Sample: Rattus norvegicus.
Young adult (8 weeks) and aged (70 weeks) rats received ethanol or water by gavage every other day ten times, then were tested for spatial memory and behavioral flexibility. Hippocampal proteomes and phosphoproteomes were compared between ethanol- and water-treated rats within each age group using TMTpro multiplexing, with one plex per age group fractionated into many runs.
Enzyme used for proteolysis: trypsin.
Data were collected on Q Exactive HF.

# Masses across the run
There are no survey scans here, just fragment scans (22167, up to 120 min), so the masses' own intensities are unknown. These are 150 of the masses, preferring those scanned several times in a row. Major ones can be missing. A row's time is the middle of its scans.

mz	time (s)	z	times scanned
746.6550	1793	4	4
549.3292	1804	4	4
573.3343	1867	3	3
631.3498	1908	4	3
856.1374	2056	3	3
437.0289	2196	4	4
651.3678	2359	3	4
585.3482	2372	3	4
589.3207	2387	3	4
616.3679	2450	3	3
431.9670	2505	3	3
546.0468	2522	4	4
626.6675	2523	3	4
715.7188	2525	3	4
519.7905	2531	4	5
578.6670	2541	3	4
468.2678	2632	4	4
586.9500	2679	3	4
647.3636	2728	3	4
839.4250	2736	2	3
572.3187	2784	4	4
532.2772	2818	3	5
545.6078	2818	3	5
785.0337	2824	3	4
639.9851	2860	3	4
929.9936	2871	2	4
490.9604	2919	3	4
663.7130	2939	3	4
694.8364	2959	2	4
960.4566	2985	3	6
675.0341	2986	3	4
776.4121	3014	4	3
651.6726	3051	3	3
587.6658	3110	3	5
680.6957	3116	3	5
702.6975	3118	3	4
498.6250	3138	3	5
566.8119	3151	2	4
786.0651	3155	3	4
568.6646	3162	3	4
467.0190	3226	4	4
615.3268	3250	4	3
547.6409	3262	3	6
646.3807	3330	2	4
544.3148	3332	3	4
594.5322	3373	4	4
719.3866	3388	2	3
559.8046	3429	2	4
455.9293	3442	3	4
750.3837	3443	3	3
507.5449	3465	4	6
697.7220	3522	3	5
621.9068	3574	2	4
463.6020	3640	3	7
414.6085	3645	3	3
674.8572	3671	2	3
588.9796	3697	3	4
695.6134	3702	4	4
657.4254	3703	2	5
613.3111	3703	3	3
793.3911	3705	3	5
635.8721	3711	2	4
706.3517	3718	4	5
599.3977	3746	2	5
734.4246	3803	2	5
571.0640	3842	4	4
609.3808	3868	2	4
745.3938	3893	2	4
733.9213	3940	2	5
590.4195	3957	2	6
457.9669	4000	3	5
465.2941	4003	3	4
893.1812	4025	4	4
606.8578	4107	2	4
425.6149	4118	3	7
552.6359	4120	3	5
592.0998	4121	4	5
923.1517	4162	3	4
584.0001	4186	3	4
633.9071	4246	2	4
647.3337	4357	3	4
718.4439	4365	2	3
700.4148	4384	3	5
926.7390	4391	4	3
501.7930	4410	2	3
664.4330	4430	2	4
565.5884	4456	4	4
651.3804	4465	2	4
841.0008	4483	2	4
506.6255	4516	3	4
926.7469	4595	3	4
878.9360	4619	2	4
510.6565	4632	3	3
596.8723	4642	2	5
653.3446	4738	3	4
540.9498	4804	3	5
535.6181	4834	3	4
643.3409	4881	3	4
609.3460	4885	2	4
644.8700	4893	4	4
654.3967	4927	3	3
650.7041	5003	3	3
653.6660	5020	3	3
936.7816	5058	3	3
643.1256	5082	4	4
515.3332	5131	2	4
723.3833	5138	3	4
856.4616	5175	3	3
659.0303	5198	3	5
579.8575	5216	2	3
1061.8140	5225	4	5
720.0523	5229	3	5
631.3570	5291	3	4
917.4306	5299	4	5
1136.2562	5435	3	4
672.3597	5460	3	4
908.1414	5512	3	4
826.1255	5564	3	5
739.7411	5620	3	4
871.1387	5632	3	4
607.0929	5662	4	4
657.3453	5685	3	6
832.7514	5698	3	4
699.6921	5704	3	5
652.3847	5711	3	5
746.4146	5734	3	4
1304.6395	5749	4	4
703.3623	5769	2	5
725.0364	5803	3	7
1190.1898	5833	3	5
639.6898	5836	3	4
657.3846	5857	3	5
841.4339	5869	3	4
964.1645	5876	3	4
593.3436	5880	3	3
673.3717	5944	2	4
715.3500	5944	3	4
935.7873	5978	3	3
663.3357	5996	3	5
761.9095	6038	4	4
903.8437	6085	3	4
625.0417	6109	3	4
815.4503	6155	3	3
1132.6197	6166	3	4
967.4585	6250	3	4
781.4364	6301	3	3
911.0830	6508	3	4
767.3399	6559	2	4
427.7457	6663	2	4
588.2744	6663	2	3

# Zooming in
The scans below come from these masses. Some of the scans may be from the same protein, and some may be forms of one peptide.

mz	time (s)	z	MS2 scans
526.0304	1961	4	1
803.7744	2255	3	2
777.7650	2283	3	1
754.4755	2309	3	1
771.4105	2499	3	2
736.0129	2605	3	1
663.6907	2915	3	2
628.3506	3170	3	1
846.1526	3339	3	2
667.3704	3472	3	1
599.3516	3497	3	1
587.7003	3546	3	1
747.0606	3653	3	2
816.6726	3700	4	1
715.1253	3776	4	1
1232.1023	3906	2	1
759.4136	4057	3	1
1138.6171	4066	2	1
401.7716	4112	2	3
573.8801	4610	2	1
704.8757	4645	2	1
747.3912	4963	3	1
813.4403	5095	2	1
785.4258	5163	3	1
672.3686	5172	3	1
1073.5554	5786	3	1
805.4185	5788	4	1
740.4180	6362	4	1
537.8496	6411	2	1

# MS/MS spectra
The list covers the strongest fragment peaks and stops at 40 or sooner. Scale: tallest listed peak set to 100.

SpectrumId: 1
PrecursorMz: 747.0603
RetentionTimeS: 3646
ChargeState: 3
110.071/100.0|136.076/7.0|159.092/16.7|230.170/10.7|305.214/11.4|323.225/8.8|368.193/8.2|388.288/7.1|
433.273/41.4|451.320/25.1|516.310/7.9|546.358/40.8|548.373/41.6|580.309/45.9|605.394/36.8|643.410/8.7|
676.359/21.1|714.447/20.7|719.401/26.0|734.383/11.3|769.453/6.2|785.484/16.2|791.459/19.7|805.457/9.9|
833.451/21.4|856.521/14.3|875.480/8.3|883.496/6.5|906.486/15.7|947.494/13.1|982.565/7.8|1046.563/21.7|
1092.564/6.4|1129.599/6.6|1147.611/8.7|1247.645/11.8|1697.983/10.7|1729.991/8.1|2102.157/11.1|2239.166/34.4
Best candidate: [TMTpro]-QM[Oxidation]PGVNVTWDGEGPK[TMTpro] (confidence 0.99)
Protein: Ac1164 (Pdhx, Q7TQ85)
What each peak is: y1 = 451.32 | y2 = 548.37 | y3 = 605.39 | y5 = 791.46 | y6 = 906.49 | y7 = 1092.56 | b1 = 433.27 | b2 = 580.31 | b4 = 734.38 | b5 = 833.45 | b6 = 947.49 | b7 = 1046.56 | b8 = 1147.61 | b2-CH4SO = 516.31 | b5-CH4SO = 769.45 | b6-CH4SO = 883.50 | b7-CH4SO = 982.57 | b8-H2O = 1129.60 | a5 = 805.46 | p = 2239.17 | int. PGVN = 368.19 | Imm-W = 159.09 | tag ion = 305.21

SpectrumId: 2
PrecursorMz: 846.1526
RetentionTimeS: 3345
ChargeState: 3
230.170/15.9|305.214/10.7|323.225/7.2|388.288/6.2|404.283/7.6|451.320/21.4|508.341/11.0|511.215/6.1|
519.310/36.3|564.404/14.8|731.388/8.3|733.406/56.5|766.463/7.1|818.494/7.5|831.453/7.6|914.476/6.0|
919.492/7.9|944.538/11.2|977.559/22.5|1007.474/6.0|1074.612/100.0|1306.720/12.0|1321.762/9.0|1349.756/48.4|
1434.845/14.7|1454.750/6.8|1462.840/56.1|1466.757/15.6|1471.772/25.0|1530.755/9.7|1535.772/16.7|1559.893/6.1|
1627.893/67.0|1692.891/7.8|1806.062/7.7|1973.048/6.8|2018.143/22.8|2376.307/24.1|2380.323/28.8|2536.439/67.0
Best candidate: [TMTpro]-VDPDK[TMTpro]GELPPNSDIK[TMTpro] (confidence 0.99)
Protein: E3 SUMO-protein ligase RanBP2 (Ranbp2, A0A8I5YC36)
What each peak is: y1 = 451.32 | y2 = 564.40 | y4 = 766.46 | y6 = 977.56 | y7 = 1074.61 | y11 = 1806.06 | y13 = 2018.14 | b1 = 404.28 | b2 = 519.31 | b4 = 731.39 | b7 = 1349.76 | b8 = 1462.84 | b9 = 1559.89 | b13 = 1973.05 | a7 = 1321.76 | a8 = 1434.85 | p = 2536.44 | int. PPNSD = 511.22 | int. PDK[TMTpro]GE = 831.45 | int. PDK[TMTpro]GEL = 944.54 | tag ion = 305.21

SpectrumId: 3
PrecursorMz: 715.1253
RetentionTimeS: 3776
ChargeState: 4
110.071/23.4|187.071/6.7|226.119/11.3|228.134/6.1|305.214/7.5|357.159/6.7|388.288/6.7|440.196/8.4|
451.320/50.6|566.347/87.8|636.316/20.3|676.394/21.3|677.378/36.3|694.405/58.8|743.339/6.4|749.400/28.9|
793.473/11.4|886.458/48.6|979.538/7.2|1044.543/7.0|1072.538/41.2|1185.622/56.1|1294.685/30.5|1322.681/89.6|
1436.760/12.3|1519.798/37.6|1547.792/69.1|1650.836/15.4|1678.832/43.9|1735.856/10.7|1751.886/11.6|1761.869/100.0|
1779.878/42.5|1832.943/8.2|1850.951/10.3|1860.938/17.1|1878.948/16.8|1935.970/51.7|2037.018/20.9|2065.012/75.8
Best candidate: [TMTpro]-SDEIHWLHPQMTVGEVQDK[TMTpro] (confidence 0.99)
Protein: Protein-tyrosine kinase 2-beta (Ptk2b, P70600)
What each peak is: y1 = 451.32 | y2 = 566.35 | y3 = 694.41 | y4 = 793.47 | y6 = 979.54 | b3 = 636.32 | b4 = 749.40 | b5 = 886.46 | b6 = 1072.54 | b7 = 1185.62 | b8 = 1322.68 | b10 = 1547.79 | b11 = 1678.83 | b12 = 1779.88 | b13 = 1878.95 | b14 = 1935.97 | b15 = 2065.01 | y3-H2O = 676.39 | y3-NH3 = 677.38 | b12-H2O = 1761.87 | b13-H2O = 1860.94 | a6 = 1044.54 | a8 = 1294.69 | a10 = 1519.80 | a11 = 1650.84 | a12 = 1751.89 | a13 = 1850.95 | a15 = 2037.02 | int. GE = 187.07 | int. PQ = 226.12 | int. VQ = 228.13 | int. PQM = 357.16 | Imm-H = 110.07 | tag ion = 305.21

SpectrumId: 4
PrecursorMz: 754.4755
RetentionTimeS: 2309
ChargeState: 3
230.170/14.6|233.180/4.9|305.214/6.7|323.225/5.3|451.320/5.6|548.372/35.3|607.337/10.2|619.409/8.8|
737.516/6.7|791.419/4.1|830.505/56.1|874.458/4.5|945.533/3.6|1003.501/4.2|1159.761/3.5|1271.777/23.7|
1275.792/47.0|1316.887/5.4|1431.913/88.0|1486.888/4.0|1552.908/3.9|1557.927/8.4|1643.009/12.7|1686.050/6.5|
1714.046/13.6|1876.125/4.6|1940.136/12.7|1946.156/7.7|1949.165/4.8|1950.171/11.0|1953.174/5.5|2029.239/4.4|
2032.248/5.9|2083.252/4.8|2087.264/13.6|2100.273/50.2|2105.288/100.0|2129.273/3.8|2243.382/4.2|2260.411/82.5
Best candidate: [TMTpro]-K[TMTpro]FK[TMTpro]DPNAPK[TMTpro] (confidence 0.99)
Protein: High mobility group protein B1 (Hmgb1, P63159)
What each peak is: y1 = 451.32 | y2 = 548.37 | y3 = 619.41 | y5 = 830.51 | y6 = 945.53 | b1 = 737.52 | b3 = 1316.89 | b4 = 1431.91 | b6 = 1643.01 | b7 = 1714.05 | a7 = 1686.05 | tag ion = 305.21

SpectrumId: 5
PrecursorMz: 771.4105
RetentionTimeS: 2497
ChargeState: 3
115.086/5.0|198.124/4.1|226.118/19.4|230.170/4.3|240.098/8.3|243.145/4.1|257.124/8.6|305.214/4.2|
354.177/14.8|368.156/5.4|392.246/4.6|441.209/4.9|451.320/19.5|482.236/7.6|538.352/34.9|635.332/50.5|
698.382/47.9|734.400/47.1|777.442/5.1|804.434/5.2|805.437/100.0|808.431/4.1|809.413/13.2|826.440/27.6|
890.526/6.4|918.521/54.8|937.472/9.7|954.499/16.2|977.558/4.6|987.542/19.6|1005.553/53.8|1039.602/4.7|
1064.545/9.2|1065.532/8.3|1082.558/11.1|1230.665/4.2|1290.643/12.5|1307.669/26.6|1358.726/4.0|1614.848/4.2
Best candidate: [TMTpro]-SQDVAISPQQQQC[Carbamidomethyl]SK[TMTpro] (confidence 0.99)
Protein: Enhancer of mRNA-decapping protein 3 (Edc3, F1M7Z1)
What each peak is: y1 = 451.32 | y2 = 538.35 | y3 = 698.38 | y4 = 826.44 | y5 = 954.50 | y6 = 1082.56 | y8 = 1307.67 | b1 = 392.25 | b3 = 635.33 | b4 = 734.40 | b5 = 805.44 | b6 = 918.52 | b7 = 1005.55 | b9 = 1230.67 | b10 = 1358.73 | b12 = 1614.85 | y4-H2O = 808.43 | y4-NH3 = 809.41 | y5-NH3 = 937.47 | y6-H2O = 1064.55 | y6-NH3 = 1065.53 | y8-NH3 = 1290.64 | b7-H2O = 987.54 | a5 = 777.44 | a6 = 890.53 | a7 = 977.56 | int. PQ-CO = 198.12 | int. PQ = 226.12 | int. QQ = 257.12 | int. PQQ = 354.18 | int. SPQQ = 441.21 | int. PQQQ = 482.24 | tag ion = 305.21

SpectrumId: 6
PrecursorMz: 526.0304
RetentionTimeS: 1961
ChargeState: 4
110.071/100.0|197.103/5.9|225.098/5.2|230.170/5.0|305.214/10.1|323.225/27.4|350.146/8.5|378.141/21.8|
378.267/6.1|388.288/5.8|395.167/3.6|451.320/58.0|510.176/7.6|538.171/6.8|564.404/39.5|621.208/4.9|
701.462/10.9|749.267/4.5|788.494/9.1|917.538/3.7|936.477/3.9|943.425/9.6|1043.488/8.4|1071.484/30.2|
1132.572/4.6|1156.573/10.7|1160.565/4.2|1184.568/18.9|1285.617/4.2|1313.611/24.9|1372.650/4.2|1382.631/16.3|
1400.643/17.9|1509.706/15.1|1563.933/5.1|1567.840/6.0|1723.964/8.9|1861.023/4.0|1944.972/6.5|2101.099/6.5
Best candidate: [TMTpro]-Q[Ammonia-loss]EHC[Carbamidomethyl]TQLESHLK[TMTpro] (confidence 0.55); else [TMTpro]-QEHC[Carbamidomethyl]TQ[Ammonia-loss]LESHLK[TMTpro] (confidence 0.15); else anything else (confidence 0.30)
Localization is not certain.
Protein: Early endosome antigen 1 (Eea1, A0A8I6AIN6), if the peptide is right
What each peak is, assuming the first: y1 = 451.32 | y2 = 564.40 | y3 = 701.46 | y4 = 788.49 | y5 = 917.54 | b5 = 943.43 | b6 = 1071.48 | b7 = 1184.57 | b8 = 1313.61 | b9 = 1400.64 | b9-H2O = 1382.63 | a6 = 1043.49 | a7 = 1156.57 | a8 = 1285.62 | a9 = 1372.65 | p = 2101.10 | int. SH-CO = 197.10 | int. SH = 225.10 | Imm-H = 110.07 | tag ion = 305.21

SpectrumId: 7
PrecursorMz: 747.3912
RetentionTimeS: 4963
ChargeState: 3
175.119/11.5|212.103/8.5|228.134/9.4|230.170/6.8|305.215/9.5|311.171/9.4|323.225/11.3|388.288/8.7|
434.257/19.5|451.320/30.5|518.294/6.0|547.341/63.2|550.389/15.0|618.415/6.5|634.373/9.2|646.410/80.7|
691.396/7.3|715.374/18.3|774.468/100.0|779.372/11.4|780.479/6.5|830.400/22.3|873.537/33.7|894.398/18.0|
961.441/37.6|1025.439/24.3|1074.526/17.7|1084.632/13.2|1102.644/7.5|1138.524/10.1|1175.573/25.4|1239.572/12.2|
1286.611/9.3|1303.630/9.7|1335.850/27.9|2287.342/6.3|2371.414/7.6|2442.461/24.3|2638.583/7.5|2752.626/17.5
Best candidate: [TMTpro]-ELVQVQTLMDNM[Oxidation]TLER (confidence 0.99)
Protein: Early endosome antigen 1 (Eea1, A0A8I6AIN6)
What each peak is: y1 = 175.12 | y4 = 518.29 | y6 = 779.37 | y7 = 894.40 | y8 = 1025.44 | y9 = 1138.52 | y10 = 1239.57 | b1 = 434.26 | b2 = 547.34 | b3 = 646.41 | b4 = 774.47 | b5 = 873.54 | b7 = 1102.64 | y6-CH4SO = 715.37 | y7-CH4SO = 830.40 | y8-CH4SO = 961.44 | y9-CH4SO = 1074.53 | y10-CH4SO = 1175.57 | y11-CH4SO = 1303.63 | b7-H2O = 1084.63 | a3 = 618.42 | int. VQ = 228.13 | tag ion = 305.22

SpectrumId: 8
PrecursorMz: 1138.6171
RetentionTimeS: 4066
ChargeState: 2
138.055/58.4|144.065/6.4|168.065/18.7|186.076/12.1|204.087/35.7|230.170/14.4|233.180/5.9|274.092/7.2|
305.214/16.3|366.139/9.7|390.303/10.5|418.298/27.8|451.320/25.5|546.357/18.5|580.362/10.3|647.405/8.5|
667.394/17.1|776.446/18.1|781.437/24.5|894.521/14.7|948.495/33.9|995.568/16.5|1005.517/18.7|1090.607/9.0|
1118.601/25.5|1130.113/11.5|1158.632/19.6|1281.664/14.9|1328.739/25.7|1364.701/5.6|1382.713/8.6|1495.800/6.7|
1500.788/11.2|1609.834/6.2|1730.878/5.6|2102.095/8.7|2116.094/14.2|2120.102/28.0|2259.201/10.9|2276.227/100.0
Best candidate: [TMTpro]-LQTEGDGIYTLNSEK[TMTpro] (confidence 0.99)
Protein: Haptoglobin (Hp, P06866)
What each peak is: y1 = 451.32 | y2 = 580.36 | y3 = 667.39 | y4 = 781.44 | y5 = 894.52 | y6 = 995.57 | y7 = 1158.63 | y9 = 1328.74 | y11 = 1500.79 | y13 = 1730.88 | b1 = 418.30 | b2 = 546.36 | b3 = 647.41 | b4 = 776.45 | b6 = 948.50 | b7 = 1005.52 | b8 = 1118.60 | b9 = 1281.66 | b10 = 1382.71 | b11 = 1495.80 | b12 = 1609.83 | b10-H2O = 1364.70 | a1 = 390.30 | a8 = 1090.61 | p-NH3++ = 1130.11 | p = 2276.23 | tag ion = 305.21

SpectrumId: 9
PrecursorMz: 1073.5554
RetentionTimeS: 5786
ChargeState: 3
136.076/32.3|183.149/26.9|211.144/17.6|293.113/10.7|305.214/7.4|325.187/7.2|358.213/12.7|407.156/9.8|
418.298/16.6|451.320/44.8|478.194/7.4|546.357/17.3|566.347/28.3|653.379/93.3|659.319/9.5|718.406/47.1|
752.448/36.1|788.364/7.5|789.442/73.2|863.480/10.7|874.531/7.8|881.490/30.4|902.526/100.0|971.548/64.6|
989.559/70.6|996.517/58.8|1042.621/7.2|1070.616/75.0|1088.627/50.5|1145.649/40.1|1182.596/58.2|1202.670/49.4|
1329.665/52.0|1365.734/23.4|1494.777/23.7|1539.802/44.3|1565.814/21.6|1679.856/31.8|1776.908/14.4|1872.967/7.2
Best candidate: [TMTpro]-LQGDALSVGGYEANPIFWDEVSDK[TMTpro] (confidence 0.99)
Protein: Sarcosine dehydrogenase, mitochondrial (Sardh, Q64380)
What each peak is: y1 = 451.32 | y2 = 566.35 | y3 = 653.38 | y4 = 752.45 | y5 = 881.49 | y6 = 996.52 | y7 = 1182.60 | y8 = 1329.67 | y10 = 1539.80 | b1 = 418.30 | b2 = 546.36 | b4 = 718.41 | b5 = 789.44 | b6 = 902.53 | b7 = 989.56 | b8 = 1088.63 | b9 = 1145.65 | b10 = 1202.67 | b11 = 1365.73 | b12 = 1494.78 | b13 = 1565.81 | b14 = 1679.86 | b15 = 1776.91 | y5-H2O = 863.48 | b7-H2O = 971.55 | b8-H2O = 1070.62 | b16-NH3 = 1872.97 | a6 = 874.53 | int. PI-CO = 183.15 | int. PI = 211.14 | int. YE = 293.11 | int. NPI = 325.19 | int. PIF = 358.21 | int. GGYE = 407.16 | int. YEAN = 478.19 | int. PIFWD = 659.32 | int. PIFWDE = 788.36 | Imm-Y = 136.08 | tag ion = 305.21

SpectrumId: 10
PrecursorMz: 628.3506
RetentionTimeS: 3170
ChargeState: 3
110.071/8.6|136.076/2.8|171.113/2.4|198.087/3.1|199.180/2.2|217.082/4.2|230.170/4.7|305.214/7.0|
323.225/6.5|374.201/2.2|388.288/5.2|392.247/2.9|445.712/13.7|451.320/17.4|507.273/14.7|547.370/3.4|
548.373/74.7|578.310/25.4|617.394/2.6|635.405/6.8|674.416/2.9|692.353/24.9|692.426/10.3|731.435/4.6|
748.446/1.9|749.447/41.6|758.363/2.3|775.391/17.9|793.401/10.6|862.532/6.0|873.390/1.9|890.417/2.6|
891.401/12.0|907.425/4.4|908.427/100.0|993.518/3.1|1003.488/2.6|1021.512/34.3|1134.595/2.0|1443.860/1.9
Best candidate: [TMTpro]-SDANTDLIGGSPK[TMTpro] (confidence 0.99)
Protein: Monocarboxylate transporter 1 (Slc16a1, P53987)
What each peak is: y1 = 451.32 | y2 = 548.37 | y3 = 635.41 | y4 = 692.43 | y5 = 749.45 | y6 = 862.53 | b1 = 392.25 | b2 = 507.27 | b3 = 578.31 | b4 = 692.35 | b5 = 793.40 | b6 = 908.43 | b7 = 1021.51 | b8 = 1134.60 | y3-H2O = 617.39 | y4-H2O = 674.42 | y5-H2O = 731.44 | b5-H2O = 775.39 | b6-H2O = 890.42 | b6-NH3 = 891.40 | a7 = 993.52 | int. IG = 171.11 | int. TD = 217.08 | tag ion = 305.21

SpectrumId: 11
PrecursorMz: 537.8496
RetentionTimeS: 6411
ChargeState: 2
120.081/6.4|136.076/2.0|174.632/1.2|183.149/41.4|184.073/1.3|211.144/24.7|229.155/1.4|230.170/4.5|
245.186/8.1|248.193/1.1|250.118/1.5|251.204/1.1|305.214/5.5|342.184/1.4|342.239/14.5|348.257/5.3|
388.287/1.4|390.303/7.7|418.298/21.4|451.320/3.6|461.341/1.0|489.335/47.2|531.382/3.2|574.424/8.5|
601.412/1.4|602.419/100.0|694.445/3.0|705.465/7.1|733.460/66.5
Best candidate: [TMTpro]-IALMPLL (confidence 0.95)
Protein: NADH dehydrogenase [ubiquinone] 1 alpha subcomplex subunit 13 (Yjefn3, A0ABK0LD16)
What each peak is: y2 = 245.19 | y3 = 342.24 | b1 = 418.30 | b2 = 489.34 | b3 = 602.42 | b4 = 733.46 | a1 = 390.30 | a2 = 461.34 | a3 = 574.42 | a4 = 705.47 | int. PL-CO = 183.15 | int. PL = 211.14 | int. LMP = 342.18 | tag ion = 305.21

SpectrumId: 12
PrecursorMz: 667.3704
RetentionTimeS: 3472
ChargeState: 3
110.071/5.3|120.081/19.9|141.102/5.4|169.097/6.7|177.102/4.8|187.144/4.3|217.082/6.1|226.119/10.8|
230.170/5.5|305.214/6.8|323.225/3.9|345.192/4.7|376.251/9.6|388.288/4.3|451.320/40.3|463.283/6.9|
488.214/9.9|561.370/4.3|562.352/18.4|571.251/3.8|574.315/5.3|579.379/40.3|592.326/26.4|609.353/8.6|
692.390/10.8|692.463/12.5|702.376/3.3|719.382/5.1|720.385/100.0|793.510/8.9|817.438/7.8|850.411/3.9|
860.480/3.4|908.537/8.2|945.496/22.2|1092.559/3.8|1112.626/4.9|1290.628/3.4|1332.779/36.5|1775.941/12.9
Best candidate: [TMTpro]-ASEQPAGFDTLQK[TMTpro] (confidence 0.99)
Protein: Phosphatidylinositol-3,5-bisphosphate 3-phosphatase MTMR3 (Mtmr3, Q5PQT2)
What each peak is: y1 = 451.32 | y2 = 579.38 | y3 = 692.46 | y4 = 793.51 | y5 = 908.54 | y7 = 1112.63 | b1 = 376.25 | b2 = 463.28 | b3 = 592.33 | b4 = 720.39 | b5 = 817.44 | b7 = 945.50 | b8 = 1092.56 | y2-H2O = 561.37 | y2-NH3 = 562.35 | b3-H2O = 574.32 | b4-H2O = 702.38 | b10-H2O = 1290.63 | a4 = 692.39 | int. PA-CO = 141.10 | int. PA = 169.10 | int. SE = 217.08 | int. QP = 226.12 | int. PAGFD = 488.21 | Imm-F = 120.08 | tag ion = 305.21

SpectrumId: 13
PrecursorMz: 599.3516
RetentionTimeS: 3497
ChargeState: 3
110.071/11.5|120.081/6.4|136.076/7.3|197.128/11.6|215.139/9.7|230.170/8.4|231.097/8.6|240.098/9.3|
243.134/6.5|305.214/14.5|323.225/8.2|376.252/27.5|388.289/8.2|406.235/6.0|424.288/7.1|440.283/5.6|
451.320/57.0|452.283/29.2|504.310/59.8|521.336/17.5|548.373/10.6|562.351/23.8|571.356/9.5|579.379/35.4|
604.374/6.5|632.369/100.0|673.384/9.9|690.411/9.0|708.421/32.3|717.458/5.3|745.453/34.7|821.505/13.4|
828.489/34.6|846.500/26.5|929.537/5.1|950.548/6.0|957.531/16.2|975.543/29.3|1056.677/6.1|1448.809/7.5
Best candidate: [TMTpro]-AQQLTELEQK[TMTpro] (confidence 0.99)
Protein: Leucine zipper protein 2 (Luzp2, A0ABK0LMJ2)
What each peak is: y1 = 451.32 | y2 = 579.38 | y3 = 708.42 | y4 = 821.51 | y5 = 950.55 | b1 = 376.25 | b2 = 504.31 | b3 = 632.37 | b4 = 745.45 | b5 = 846.50 | b6 = 975.54 | y2-NH3 = 562.35 | y3-H2O = 690.41 | b5-H2O = 828.49 | b6-H2O = 957.53 | a3 = 604.37 | a4 = 717.46 | int. LT-H2O = 197.13 | int. LT = 215.14 | int. TE = 231.10 | int. EL = 243.13 | tag ion = 305.21

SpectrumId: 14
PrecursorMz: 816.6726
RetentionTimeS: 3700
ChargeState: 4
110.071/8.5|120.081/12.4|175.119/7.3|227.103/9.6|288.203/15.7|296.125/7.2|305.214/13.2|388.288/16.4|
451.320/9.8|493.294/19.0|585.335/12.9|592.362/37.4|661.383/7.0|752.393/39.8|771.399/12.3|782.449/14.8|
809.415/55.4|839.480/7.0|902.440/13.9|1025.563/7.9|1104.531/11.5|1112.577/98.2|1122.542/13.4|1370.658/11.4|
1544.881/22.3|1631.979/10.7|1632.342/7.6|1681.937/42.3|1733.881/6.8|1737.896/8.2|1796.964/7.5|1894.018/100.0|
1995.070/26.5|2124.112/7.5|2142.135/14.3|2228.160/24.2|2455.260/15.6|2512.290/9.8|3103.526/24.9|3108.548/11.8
Best candidate: [TMTpro]-STVC[Carbamidomethyl]GPESFTPDHK[TMTpro]PLMGEAPELR (confidence 0.99)
Protein: Sarcosine dehydrogenase, mitochondrial (Sardh, Q64380)
What each peak is: y1 = 175.12 | y2 = 288.20 | y5 = 585.34 | y7 = 771.40 | y8 = 902.44 | y10 = 1112.58 | y11 = 1544.88 | y12 = 1681.94 | y13 = 1796.96 | y14 = 1894.02 | y15 = 1995.07 | y16 = 2142.14 | y19 = 2455.26 | y20 = 2512.29 | b2 = 493.29 | b3 = 592.36 | b4 = 752.39 | b5 = 809.42 | b8 = 1122.54 | b10 = 1370.66 | y16-H2O = 2124.11 | b8-H2O = 1104.53 | p++ = 1632.34 | int. PE = 227.10 | int. PDHK[TMTpro] = 782.45 | Imm-H = 110.07 | Imm-F = 120.08 | tag ion = 305.21

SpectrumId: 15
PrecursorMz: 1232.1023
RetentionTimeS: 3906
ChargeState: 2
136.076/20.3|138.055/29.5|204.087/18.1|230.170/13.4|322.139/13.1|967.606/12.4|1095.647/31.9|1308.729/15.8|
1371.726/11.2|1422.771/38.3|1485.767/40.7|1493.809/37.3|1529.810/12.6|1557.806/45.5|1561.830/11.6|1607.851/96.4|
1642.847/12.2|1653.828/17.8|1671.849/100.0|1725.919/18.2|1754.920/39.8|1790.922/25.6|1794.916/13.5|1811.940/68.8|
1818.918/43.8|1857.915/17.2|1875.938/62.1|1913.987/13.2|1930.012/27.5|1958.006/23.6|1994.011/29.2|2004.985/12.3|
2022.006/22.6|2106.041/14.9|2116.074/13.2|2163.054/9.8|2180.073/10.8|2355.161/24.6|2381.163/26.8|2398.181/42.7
Best candidate: [TMTpro]-TK[TMTpro]EEM[Oxidation]ENANFGFTGYT (confidence 0.90)
Protein: a variant or close relative of NADH dehydrogenase [ubiquinone] 1 alpha subcomplex subunit 13 (Yjefn3, A0ABK0LD16)
What each peak is: b3 = 967.61 | b8 = 1557.81 | b9 = 1671.85 | b10 = 1818.92 | b11 = 1875.94 | y3-H2O = 322.14 | b6-CH4SO = 1308.73 | b7-CH4SO = 1422.77 | b8-CH4SO = 1493.81 | b9-CH4SO = 1607.85 | b9-H2O = 1653.83 | b10-CH4SO = 1754.92 | b11-CH4SO = 1811.94 | b11-H2O = 1857.92 | b12-H2O = 2004.99 | b13-H2O = 2106.04 | b14-H2O = 2163.05 | a8 = 1529.81 | a10 = 1790.92 | Imm-Y = 136.08

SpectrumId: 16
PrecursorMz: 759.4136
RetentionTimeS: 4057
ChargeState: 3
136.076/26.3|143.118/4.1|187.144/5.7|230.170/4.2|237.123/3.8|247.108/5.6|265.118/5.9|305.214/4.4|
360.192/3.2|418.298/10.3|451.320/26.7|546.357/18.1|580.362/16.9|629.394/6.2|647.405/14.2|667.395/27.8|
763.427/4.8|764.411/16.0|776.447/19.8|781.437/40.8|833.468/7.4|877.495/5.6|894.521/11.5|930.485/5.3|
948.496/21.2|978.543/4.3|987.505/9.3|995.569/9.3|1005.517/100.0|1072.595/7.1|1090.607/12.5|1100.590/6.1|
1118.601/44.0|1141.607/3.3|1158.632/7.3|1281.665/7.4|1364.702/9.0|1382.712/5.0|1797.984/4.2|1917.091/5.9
The same neutral mass as scan 8, at another charge and at about the same time. Shared peaks include scan 8's b10, y1, y2, y3, y4, y5, y6 and y7.
Best candidate: [TMTpro]-LQTEGDGIYTLNSEK[TMTpro] (confidence 0.99)
Protein: Haptoglobin (Hp, P06866)
What each peak is: y1 = 451.32 | y2 = 580.36 | y3 = 667.40 | y4 = 781.44 | y5 = 894.52 | y6 = 995.57 | y7 = 1158.63 | b1 = 418.30 | b2 = 546.36 | b3 = 647.41 | b4 = 776.45 | b5 = 833.47 | b6 = 948.50 | b7 = 1005.52 | b8 = 1118.60 | b9 = 1281.67 | b10 = 1382.71 | y4-H2O = 763.43 | y4-NH3 = 764.41 | y5-NH3 = 877.50 | y6-NH3 = 978.54 | y7-NH3 = 1141.61 | b3-H2O = 629.39 | b6-H2O = 930.49 | b7-H2O = 987.51 | b8-H2O = 1100.59 | b10-H2O = 1364.70 | a8 = 1090.61 | int. YT-CO = 237.12 | int. YT-H2O = 247.11 | int. YT = 265.12 | Imm-Y = 136.08 | tag ion = 305.21

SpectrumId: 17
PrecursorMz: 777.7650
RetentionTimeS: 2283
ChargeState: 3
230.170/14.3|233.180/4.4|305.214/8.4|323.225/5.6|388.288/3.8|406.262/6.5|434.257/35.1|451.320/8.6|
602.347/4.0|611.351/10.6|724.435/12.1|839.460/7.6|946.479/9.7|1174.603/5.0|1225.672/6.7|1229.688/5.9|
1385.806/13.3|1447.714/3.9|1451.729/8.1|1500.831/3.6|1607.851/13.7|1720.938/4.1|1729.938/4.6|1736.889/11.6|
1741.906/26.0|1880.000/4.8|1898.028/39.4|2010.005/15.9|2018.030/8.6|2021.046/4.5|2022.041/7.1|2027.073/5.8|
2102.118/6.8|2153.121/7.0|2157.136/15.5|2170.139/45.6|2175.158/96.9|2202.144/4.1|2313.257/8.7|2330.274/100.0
Best candidate: [TMTpro]-EPATQDNK[TMTpro]DIC[Carbamidomethyl]K[TMTpro] (confidence 0.99)
Protein: E3 SUMO-protein ligase RanBP2 (Ranbp2, A0A8I5YC36)
What each peak is: y1 = 451.32 | y2 = 611.35 | y3 = 724.44 | y4 = 839.46 | y6 = 1385.81 | y7 = 1500.83 | y9 = 1729.94 | y11 = 1898.03 | b1 = 434.26 | b3 = 602.35 | b6 = 946.48 | b9 = 1607.85 | b10 = 1720.94 | a1 = 406.26 | tag ion = 305.21

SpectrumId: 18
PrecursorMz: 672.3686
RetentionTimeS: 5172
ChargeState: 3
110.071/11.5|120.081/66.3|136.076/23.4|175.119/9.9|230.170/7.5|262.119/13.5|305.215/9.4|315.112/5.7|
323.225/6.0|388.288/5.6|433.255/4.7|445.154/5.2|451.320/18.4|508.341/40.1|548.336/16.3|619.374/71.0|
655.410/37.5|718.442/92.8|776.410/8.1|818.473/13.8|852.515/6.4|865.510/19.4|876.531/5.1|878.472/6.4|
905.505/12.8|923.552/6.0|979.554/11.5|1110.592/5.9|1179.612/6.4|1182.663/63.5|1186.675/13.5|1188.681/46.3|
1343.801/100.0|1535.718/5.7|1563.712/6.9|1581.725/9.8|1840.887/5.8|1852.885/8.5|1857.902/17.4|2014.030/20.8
Best candidate: [TMTpro]-TAAAVFNMSYFGK[TMTpro] (confidence 0.99)
Protein: Sarcosine dehydrogenase, mitochondrial (Sardh, Q64380)
What each peak is: y1 = 451.32 | y2 = 508.34 | y3 = 655.41 | y4 = 818.47 | y5 = 905.51 | b3 = 548.34 | b4 = 619.37 | b5 = 718.44 | b6 = 865.51 | b7 = 979.55 | b8 = 1110.59 | b9-H2O = 1179.61 | int. FN = 262.12 | Imm-F = 120.08 | Imm-Y = 136.08 | tag ion = 305.22

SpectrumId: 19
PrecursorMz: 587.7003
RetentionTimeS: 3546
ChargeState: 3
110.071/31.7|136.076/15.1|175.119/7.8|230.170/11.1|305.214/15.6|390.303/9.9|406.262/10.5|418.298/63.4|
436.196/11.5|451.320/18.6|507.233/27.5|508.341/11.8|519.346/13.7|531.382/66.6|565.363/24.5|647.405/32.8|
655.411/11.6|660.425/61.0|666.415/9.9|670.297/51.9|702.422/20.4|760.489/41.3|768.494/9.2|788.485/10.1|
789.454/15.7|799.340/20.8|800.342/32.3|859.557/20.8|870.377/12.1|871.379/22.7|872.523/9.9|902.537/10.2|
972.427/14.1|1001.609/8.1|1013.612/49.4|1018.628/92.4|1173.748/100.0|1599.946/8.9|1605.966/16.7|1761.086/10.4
Best candidate: [TMTpro]-ITQLVLSHNK[TMTpro] (confidence 0.99)
Protein: Ras suppressor protein 1 (Rsu1, A0A8I5ZQM5)
What each peak is: y1 = 451.32 | y2 = 565.36 | y3 = 702.42 | y4 = 789.45 | y5 = 902.54 | y6 = 1001.61 | b1 = 418.30 | b2 = 519.35 | b3 = 647.41 | b4 = 760.49 | b5 = 859.56 | a1 = 390.30 | p = 1761.09 | Imm-H = 110.07 | tag ion = 305.21

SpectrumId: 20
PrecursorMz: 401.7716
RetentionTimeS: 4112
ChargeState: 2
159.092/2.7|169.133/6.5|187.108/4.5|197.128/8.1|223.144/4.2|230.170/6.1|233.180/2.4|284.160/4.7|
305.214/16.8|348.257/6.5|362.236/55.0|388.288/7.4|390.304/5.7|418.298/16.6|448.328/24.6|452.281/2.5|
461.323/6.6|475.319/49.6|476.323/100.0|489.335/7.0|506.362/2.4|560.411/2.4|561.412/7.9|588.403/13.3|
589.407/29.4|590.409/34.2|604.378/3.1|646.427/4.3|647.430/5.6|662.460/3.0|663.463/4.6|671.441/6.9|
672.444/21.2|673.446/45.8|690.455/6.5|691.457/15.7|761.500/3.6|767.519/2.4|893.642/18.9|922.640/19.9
Best candidate: unidentified

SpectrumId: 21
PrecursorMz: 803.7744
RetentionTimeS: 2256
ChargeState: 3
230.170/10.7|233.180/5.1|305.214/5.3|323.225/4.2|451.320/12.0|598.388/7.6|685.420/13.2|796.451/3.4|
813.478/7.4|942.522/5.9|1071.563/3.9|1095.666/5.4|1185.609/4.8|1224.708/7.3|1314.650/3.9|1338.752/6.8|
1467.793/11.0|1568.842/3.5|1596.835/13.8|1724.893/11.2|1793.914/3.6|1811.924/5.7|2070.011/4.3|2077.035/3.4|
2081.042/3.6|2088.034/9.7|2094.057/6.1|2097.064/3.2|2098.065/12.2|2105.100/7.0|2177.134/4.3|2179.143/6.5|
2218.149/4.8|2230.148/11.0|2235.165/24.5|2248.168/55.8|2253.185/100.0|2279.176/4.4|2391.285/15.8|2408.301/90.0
Best candidate: [TMTpro]-TQK[TMTpro]EENEEQSFK[TMTpro] (confidence 0.99)
Protein: Kinesin family member 13B (Kif13b, A0ABK0LK29)
What each peak is: y1 = 451.32 | y2 = 598.39 | y3 = 685.42 | y4 = 813.48 | y5 = 942.52 | y6 = 1071.56 | y7 = 1185.61 | y8 = 1314.65 | b4 = 1095.67 | b5 = 1224.71 | b6 = 1338.75 | b7 = 1467.79 | b8 = 1596.84 | b9 = 1724.89 | b10 = 1811.92 | y4-NH3 = 796.45 | b10-H2O = 1793.91 | a8 = 1568.84 | tag ion = 305.21

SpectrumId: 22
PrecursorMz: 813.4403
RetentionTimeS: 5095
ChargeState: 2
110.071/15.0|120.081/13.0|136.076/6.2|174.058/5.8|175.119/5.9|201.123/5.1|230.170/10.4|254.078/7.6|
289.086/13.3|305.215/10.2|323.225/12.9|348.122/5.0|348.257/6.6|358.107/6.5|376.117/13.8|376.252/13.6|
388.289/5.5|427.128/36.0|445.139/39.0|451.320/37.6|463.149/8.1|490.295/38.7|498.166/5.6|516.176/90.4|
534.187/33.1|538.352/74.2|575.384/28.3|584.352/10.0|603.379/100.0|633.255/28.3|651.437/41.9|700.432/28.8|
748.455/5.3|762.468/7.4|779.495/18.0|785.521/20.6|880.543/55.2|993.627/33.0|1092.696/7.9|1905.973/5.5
Best candidate: [Acetyl]-MDSSAVITQISK[TMTpro] (confidence 0.99)
Protein: protein-serine/threonine phosphatase (Ctdsp1, F7F6Y7)
What each peak is: y1 = 451.32 | y2 = 538.35 | y3 = 651.44 | y4 = 779.50 | y5 = 880.54 | y6 = 993.63 | y7 = 1092.70 | b1 = 174.06 | b2 = 289.09 | b3 = 376.12 | b4 = 463.15 | b5 = 534.19 | b6 = 633.26 | y4-NH3 = 762.47 | b3-H2O = 358.11 | b4-H2O = 445.14 | b5-H2O = 516.18 | a3 = 348.12 | int. IS = 201.12 | tag ion = 305.22

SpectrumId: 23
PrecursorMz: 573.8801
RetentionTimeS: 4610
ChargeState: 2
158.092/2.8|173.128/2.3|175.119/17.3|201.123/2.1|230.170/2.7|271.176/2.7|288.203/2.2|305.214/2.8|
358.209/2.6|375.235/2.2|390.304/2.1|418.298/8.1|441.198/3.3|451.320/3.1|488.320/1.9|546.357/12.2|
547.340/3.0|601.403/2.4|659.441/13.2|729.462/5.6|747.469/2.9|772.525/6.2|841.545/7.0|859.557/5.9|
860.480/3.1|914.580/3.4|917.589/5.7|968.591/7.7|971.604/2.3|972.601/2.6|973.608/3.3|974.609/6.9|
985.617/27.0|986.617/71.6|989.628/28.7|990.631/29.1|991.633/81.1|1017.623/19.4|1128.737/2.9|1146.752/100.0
Best candidate: [TMTpro]-LQILSLR (confidence 0.99)
Protein: Ras suppressor protein 1 (Rsu1, A0A8I5ZQM5)
What each peak is: y1 = 175.12 | y2 = 288.20 | y3 = 375.24 | y4 = 488.32 | y5 = 601.40 | y6 = 729.46 | b1 = 418.30 | b2 = 546.36 | b3 = 659.44 | b4 = 772.53 | b5 = 859.56 | y1-NH3 = 158.09 | y2-NH3 = 271.18 | y3-NH3 = 358.21 | b5-H2O = 841.55 | a1 = 390.30 | p = 1146.75 | tag ion = 305.21

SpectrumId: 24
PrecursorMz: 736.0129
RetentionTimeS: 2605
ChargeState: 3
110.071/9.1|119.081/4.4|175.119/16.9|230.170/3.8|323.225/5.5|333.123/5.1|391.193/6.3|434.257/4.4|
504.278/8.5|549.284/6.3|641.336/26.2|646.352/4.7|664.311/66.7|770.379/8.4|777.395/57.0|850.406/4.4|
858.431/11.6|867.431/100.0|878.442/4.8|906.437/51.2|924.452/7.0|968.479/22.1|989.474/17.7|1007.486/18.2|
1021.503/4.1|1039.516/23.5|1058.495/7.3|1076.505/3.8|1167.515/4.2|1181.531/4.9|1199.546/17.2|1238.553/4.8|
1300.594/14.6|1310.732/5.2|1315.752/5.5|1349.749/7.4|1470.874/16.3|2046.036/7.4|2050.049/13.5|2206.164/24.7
Best candidate: [TMTpro]-EDDLETC[Carbamidomethyl]ATPEHLTDR (confidence 0.99)
Protein: Leucine-rich repeat and fibronectin type III domain-containing protein 1 (Lrfn1, P0C7J6)
What each peak is: y1 = 175.12 | y3 = 391.19 | y4 = 504.28 | y5 = 641.34 | y6 = 770.38 | y7 = 867.43 | y8 = 968.48 | y9 = 1039.52 | y10 = 1199.55 | y11 = 1300.59 | b1 = 434.26 | b2 = 549.28 | b3 = 664.31 | b4 = 777.40 | b5 = 906.44 | b6 = 1007.49 | b7 = 1167.52 | b8 = 1238.55 | y7-NH3 = 850.41 | y9-H2O = 1021.50 | y10-H2O = 1181.53 | b6-H2O = 989.47 | a5 = 878.44 | int. TC[Carbamidomethyl]A = 333.12 | Imm-H = 110.07

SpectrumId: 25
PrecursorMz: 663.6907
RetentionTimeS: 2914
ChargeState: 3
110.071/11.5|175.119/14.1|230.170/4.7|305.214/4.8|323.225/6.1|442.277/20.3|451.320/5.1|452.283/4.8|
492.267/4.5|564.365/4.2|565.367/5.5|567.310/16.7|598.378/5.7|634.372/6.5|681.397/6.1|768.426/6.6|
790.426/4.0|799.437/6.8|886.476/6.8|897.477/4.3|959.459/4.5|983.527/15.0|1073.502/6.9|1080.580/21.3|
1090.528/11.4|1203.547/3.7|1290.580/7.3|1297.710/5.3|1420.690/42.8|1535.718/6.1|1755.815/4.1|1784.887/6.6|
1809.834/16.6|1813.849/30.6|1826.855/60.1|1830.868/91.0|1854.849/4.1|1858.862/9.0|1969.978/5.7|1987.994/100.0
Best candidate: [TMTpro]-LTDSSTPPSGSAQIAPR (confidence 0.90)
Protein: Myotubularin (Mtm1, Q6AXQ4)
What each peak is: y1 = 175.12 | y8 = 799.44 | y9 = 886.48 | y10 = 983.53 | y10++ = 492.27 | y11 = 1080.58 | b3 = 634.37 | b5-H2O = 790.43 | tag ion = 305.21

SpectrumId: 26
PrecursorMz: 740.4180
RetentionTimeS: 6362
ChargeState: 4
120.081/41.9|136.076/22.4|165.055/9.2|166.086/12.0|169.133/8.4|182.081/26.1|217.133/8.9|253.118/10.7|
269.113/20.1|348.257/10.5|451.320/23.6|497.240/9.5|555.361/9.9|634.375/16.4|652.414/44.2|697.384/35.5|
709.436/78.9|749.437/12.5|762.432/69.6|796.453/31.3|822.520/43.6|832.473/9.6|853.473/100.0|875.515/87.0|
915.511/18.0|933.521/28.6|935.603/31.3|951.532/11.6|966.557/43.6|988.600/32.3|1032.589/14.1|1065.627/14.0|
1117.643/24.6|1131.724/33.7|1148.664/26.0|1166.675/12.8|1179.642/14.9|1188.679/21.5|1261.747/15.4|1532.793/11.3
Best candidate: [TMTpro]-FSSAVGLVTIVEC[Carbamidomethyl]C[Carbamidomethyl]PVLLGPPLLGR (confidence 0.99)
Protein: Monocarboxylate transporter 1 (Slc16a1, P53987)
What each peak is: y5 = 555.36 | y6 = 652.41 | y7 = 709.44 | y8 = 822.52 | y9 = 935.60 | y11 = 1131.72 | b4 = 697.38 | b5 = 796.45 | b6 = 853.47 | b7 = 966.56 | b8 = 1065.63 | b9 = 1166.68 | b9-H2O = 1148.66 | b10-H2O = 1261.75 | Imm-F = 120.08

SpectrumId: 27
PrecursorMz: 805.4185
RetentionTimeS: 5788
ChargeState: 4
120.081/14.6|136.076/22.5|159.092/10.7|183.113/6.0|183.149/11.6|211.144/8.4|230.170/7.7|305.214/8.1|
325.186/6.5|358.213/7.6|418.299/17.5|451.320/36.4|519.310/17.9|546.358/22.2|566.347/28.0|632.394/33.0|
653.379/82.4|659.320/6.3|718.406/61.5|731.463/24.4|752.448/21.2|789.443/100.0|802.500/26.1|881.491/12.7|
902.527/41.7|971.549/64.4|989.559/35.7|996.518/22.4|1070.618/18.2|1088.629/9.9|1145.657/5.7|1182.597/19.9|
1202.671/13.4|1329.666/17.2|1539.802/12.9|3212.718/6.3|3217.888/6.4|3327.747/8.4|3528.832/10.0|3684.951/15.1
The same neutral mass as scan 9, at another charge and at about the same time. Shared peaks include that scan's y2, y3, y4, y5, y6, y7, y8 and y10.
Best candidate: [TMTpro]-LQGDALSVGGYEANPIFWDEVSDK[TMTpro] (confidence 0.99)
Protein: Sarcosine dehydrogenase, mitochondrial (Sardh, Q64380)
What each peak is: y1 = 451.32 | y2 = 566.35 | y3 = 653.38 | y4 = 752.45 | y5 = 881.49 | y6 = 996.52 | y7 = 1182.60 | y8 = 1329.67 | y10 = 1539.80 | b1 = 418.30 | b2 = 546.36 | b4 = 718.41 | b5 = 789.44 | b6 = 902.53 | b7 = 989.56 | b8 = 1088.63 | b9 = 1145.66 | b10 = 1202.67 | b7-H2O = 971.55 | b8-H2O = 1070.62 | int. PI-CO = 183.15 | int. PI = 211.14 | int. NPI = 325.19 | int. PIF = 358.21 | int. PIFWD = 659.32 | Imm-F = 120.08 | Imm-Y = 136.08 | Imm-W = 159.09 | tag ion = 305.21

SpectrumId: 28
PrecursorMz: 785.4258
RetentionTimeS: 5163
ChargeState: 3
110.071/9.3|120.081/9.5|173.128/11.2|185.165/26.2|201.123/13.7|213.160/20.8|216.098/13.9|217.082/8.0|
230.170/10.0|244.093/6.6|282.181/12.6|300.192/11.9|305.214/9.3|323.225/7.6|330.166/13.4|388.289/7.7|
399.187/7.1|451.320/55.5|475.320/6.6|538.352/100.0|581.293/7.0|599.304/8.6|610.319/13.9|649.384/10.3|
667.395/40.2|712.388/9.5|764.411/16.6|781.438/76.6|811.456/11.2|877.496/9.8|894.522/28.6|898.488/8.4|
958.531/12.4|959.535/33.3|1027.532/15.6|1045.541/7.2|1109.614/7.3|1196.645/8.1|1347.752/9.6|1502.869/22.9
Best candidate: VLSLETSVSELSSQLNESK[TMTpro] (confidence 0.99)
Protein: Early endosome antigen 1 (Eea1, A0A8I6AIN6)
What each peak is: y1 = 451.32 | y2 = 538.35 | y3 = 667.40 | y4 = 781.44 | y5 = 894.52 | y7 = 1109.61 | y8 = 1196.65 | b2 = 213.16 | b3 = 300.19 | b10 = 1045.54 | y3-H2O = 649.38 | y4-NH3 = 764.41 | y5-NH3 = 877.50 | b3-H2O = 282.18 | b7-H2O = 712.39 | b8-H2O = 811.46 | b9-H2O = 898.49 | b10-H2O = 1027.53 | a2 = 185.17 | int. LS-CO = 173.13 | int. LS = 201.12 | int. SQ = 216.10 | int. SE = 217.08 | int. NE = 244.09 | int. SLE = 330.17 | tag ion = 305.21

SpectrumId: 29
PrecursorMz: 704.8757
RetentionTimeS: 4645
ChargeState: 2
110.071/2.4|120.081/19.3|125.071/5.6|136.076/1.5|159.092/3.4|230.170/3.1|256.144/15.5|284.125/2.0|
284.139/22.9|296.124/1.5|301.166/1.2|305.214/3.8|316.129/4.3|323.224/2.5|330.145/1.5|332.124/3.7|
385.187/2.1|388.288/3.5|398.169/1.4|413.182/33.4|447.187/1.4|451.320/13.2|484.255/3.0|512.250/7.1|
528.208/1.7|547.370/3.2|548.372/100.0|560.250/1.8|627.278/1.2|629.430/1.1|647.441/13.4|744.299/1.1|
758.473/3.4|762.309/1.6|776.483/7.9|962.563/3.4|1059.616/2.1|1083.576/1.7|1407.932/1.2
Best candidate: DSFPWEVPK[TMTpro] (confidence 0.99)
Protein: S-adenosylmethionine synthase isoform type-2 (Mat2a, P18298)
What each peak is: y1 = 451.32 | y2 = 548.37 | y3 = 647.44 | y4 = 776.48 | y5 = 962.56 | y6 = 1059.62 | b4 = 447.19 | b6 = 762.31 | y3-H2O = 629.43 | y4-H2O = 758.47 | b3-H2O = 332.12 | b6-H2O = 744.30 | int. PW-CO = 256.14 | int. PW = 284.14 | int. WE = 316.13 | int. PWE = 413.18 | int. PWEV = 512.25 | int. FPWE = 560.25 | Imm-F = 120.08 | Imm-W = 159.09 | tag ion = 305.21

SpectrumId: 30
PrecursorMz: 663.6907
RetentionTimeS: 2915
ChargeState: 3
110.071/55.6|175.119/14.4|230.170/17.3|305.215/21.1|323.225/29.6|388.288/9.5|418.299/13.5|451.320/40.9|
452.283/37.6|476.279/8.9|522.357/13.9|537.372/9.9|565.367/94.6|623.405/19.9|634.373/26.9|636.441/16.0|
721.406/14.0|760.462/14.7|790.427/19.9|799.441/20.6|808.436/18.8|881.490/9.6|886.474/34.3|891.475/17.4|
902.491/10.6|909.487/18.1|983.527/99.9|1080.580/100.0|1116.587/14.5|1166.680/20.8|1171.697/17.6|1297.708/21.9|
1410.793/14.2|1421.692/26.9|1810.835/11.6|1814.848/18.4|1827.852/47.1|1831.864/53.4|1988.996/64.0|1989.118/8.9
Same precursor as scan 25 and at about the same time. The peaks in common include scan 25's b3, y1, y8, y9, y10 and y11.
Best candidate: [TMTpro]-LTDSSTPPSGSAQIAPR (confidence 0.99)
Protein: Myotubularin (Mtm1, Q6AXQ4)
What each peak is: y1 = 175.12 | y8 = 799.44 | y9 = 886.47 | y10 = 983.53 | y11 = 1080.58 | b1 = 418.30 | b3 = 634.37 | b4 = 721.41 | b5 = 808.44 | b6 = 909.49 | b5-H2O = 790.43 | b6-H2O = 891.48 | a6 = 881.49 | tag ion = 305.22
Another precursor seems to contribute: [TMTpro]-GNPTVEVDLHTAK[TMTpro] (3+), giving y1 = 451.32 | b2 = 476.28 | y2 = 522.36 | y3 = 623.41 | y4 = 760.46 | b6 = 902.49 | b8 = 1116.59

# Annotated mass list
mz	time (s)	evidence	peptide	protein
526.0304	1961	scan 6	[TMTpro]-Q[Ammonia-loss]EHC[Carbamidomethyl]TQLESHLK[TMTpro] (uncertain)	Eea1, if the peptide is right
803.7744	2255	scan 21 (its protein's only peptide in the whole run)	[TMTpro]-TQK[TMTpro]EENEEQSFK[TMTpro]	Kif13b (rests on one peptide)
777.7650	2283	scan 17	[TMTpro]-EPATQDNK[TMTpro]DIC[Carbamidomethyl]K[TMTpro]	Ranbp2
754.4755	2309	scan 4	[TMTpro]-K[TMTpro]FK[TMTpro]DPNAPK[TMTpro]	Hmgb1
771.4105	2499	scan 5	[TMTpro]-SQDVAISPQQQQC[Carbamidomethyl]SK[TMTpro]	Edc3
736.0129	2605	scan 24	[TMTpro]-EDDLETC[Carbamidomethyl]ATPEHLTDR	Lrfn1
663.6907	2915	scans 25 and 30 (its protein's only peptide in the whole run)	[TMTpro]-LTDSSTPPSGSAQIAPR	Mtm1 (rests on one peptide)
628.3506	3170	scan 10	[TMTpro]-SDANTDLIGGSPK[TMTpro]	Slc16a1
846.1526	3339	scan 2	[TMTpro]-VDPDK[TMTpro]GELPPNSDIK[TMTpro]	Ranbp2
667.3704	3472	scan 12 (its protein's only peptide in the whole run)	[TMTpro]-ASEQPAGFDTLQK[TMTpro]	Mtmr3 (rests on one peptide)
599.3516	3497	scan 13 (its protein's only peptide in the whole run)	[TMTpro]-AQQLTELEQK[TMTpro]	Luzp2 (rests on one peptide)
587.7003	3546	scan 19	[TMTpro]-ITQLVLSHNK[TMTpro]	Rsu1
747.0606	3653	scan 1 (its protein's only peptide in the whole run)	[TMTpro]-QM[Oxidation]PGVNVTWDGEGPK[TMTpro]	Pdhx (rests on one peptide)
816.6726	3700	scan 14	[TMTpro]-STVC[Carbamidomethyl]GPESFTPDHK[TMTpro]PLMGEAPELR	Sardh
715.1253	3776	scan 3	[TMTpro]-SDEIHWLHPQMTVGEVQDK[TMTpro]	Ptk2b
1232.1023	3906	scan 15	[TMTpro]-TK[TMTpro]EEM[Oxidation]ENANFGFTGYT	a variant or close relative of Yjefn3
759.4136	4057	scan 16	[TMTpro]-LQTEGDGIYTLNSEK[TMTpro]	Hp
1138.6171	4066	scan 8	[TMTpro]-LQTEGDGIYTLNSEK[TMTpro]	Hp
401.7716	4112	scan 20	unknown	-
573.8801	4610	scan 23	[TMTpro]-LQILSLR	Rsu1
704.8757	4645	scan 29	DSFPWEVPK[TMTpro]	Mat2a
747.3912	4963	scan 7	[TMTpro]-ELVQVQTLMDNM[Oxidation]TLER	Eea1
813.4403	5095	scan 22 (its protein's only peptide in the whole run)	[Acetyl]-MDSSAVITQISK[TMTpro]	Ctdsp1 (rests on one peptide)
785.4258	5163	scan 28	VLSLETSVSELSSQLNESK[TMTpro]	Eea1
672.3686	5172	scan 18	[TMTpro]-TAAAVFNMSYFGK[TMTpro]	Sardh
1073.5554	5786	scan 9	[TMTpro]-LQGDALSVGGYEANPIFWDEVSDK[TMTpro]	Sardh
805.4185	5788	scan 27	[TMTpro]-LQGDALSVGGYEANPIFWDEVSDK[TMTpro]	Sardh
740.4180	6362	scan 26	[TMTpro]-FSSAVGLVTIVEC[Carbamidomethyl]C[Carbamidomethyl]PVLLGPPLLGR	Slc16a1
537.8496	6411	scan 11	[TMTpro]-IALMPLL	Yjefn3

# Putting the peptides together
- Scans 2 and 17: 2 peptides of E3 SUMO-protein ligase RanBP2 (Ranbp2, A0A8I5YC36). These scans cover residues 1319-1330 and 2448-2462 of its 3114 residues.
- Scans 7 and 28: 2 peptides of Early endosome antigen 1 (Eea1, A0A8I6AIN6). These scans cover residues 376-391 and 763-781 of its 1558 residues. Scan 6 may belong here too.
- Scans 9, 14, 18 and 27: 3 peptides of Sarcosine dehydrogenase, mitochondrial (Sardh, Q64380). These scans cover residues 322-345, 379-402 and 567-579 of its 919 residues.
- Scans 10 and 26: 2 peptides of Monocarboxylate transporter 1 (Slc16a1, P53987). These scans cover residues 220-232 and 380-404 of its 494 residues.
- Scans 11 and 15: 2 peptides of NADH dehydrogenase [ubiquinone] 1 alpha subcomplex subunit 13 (Yjefn3, A0ABK0LD16) or of its close relatives.
- Scans 19 and 23: 2 peptides of Ras suppressor protein 1 (Rsu1, A0A8I5ZQM5). These scans cover residues 42-51 and 159-165 of its 277 residues.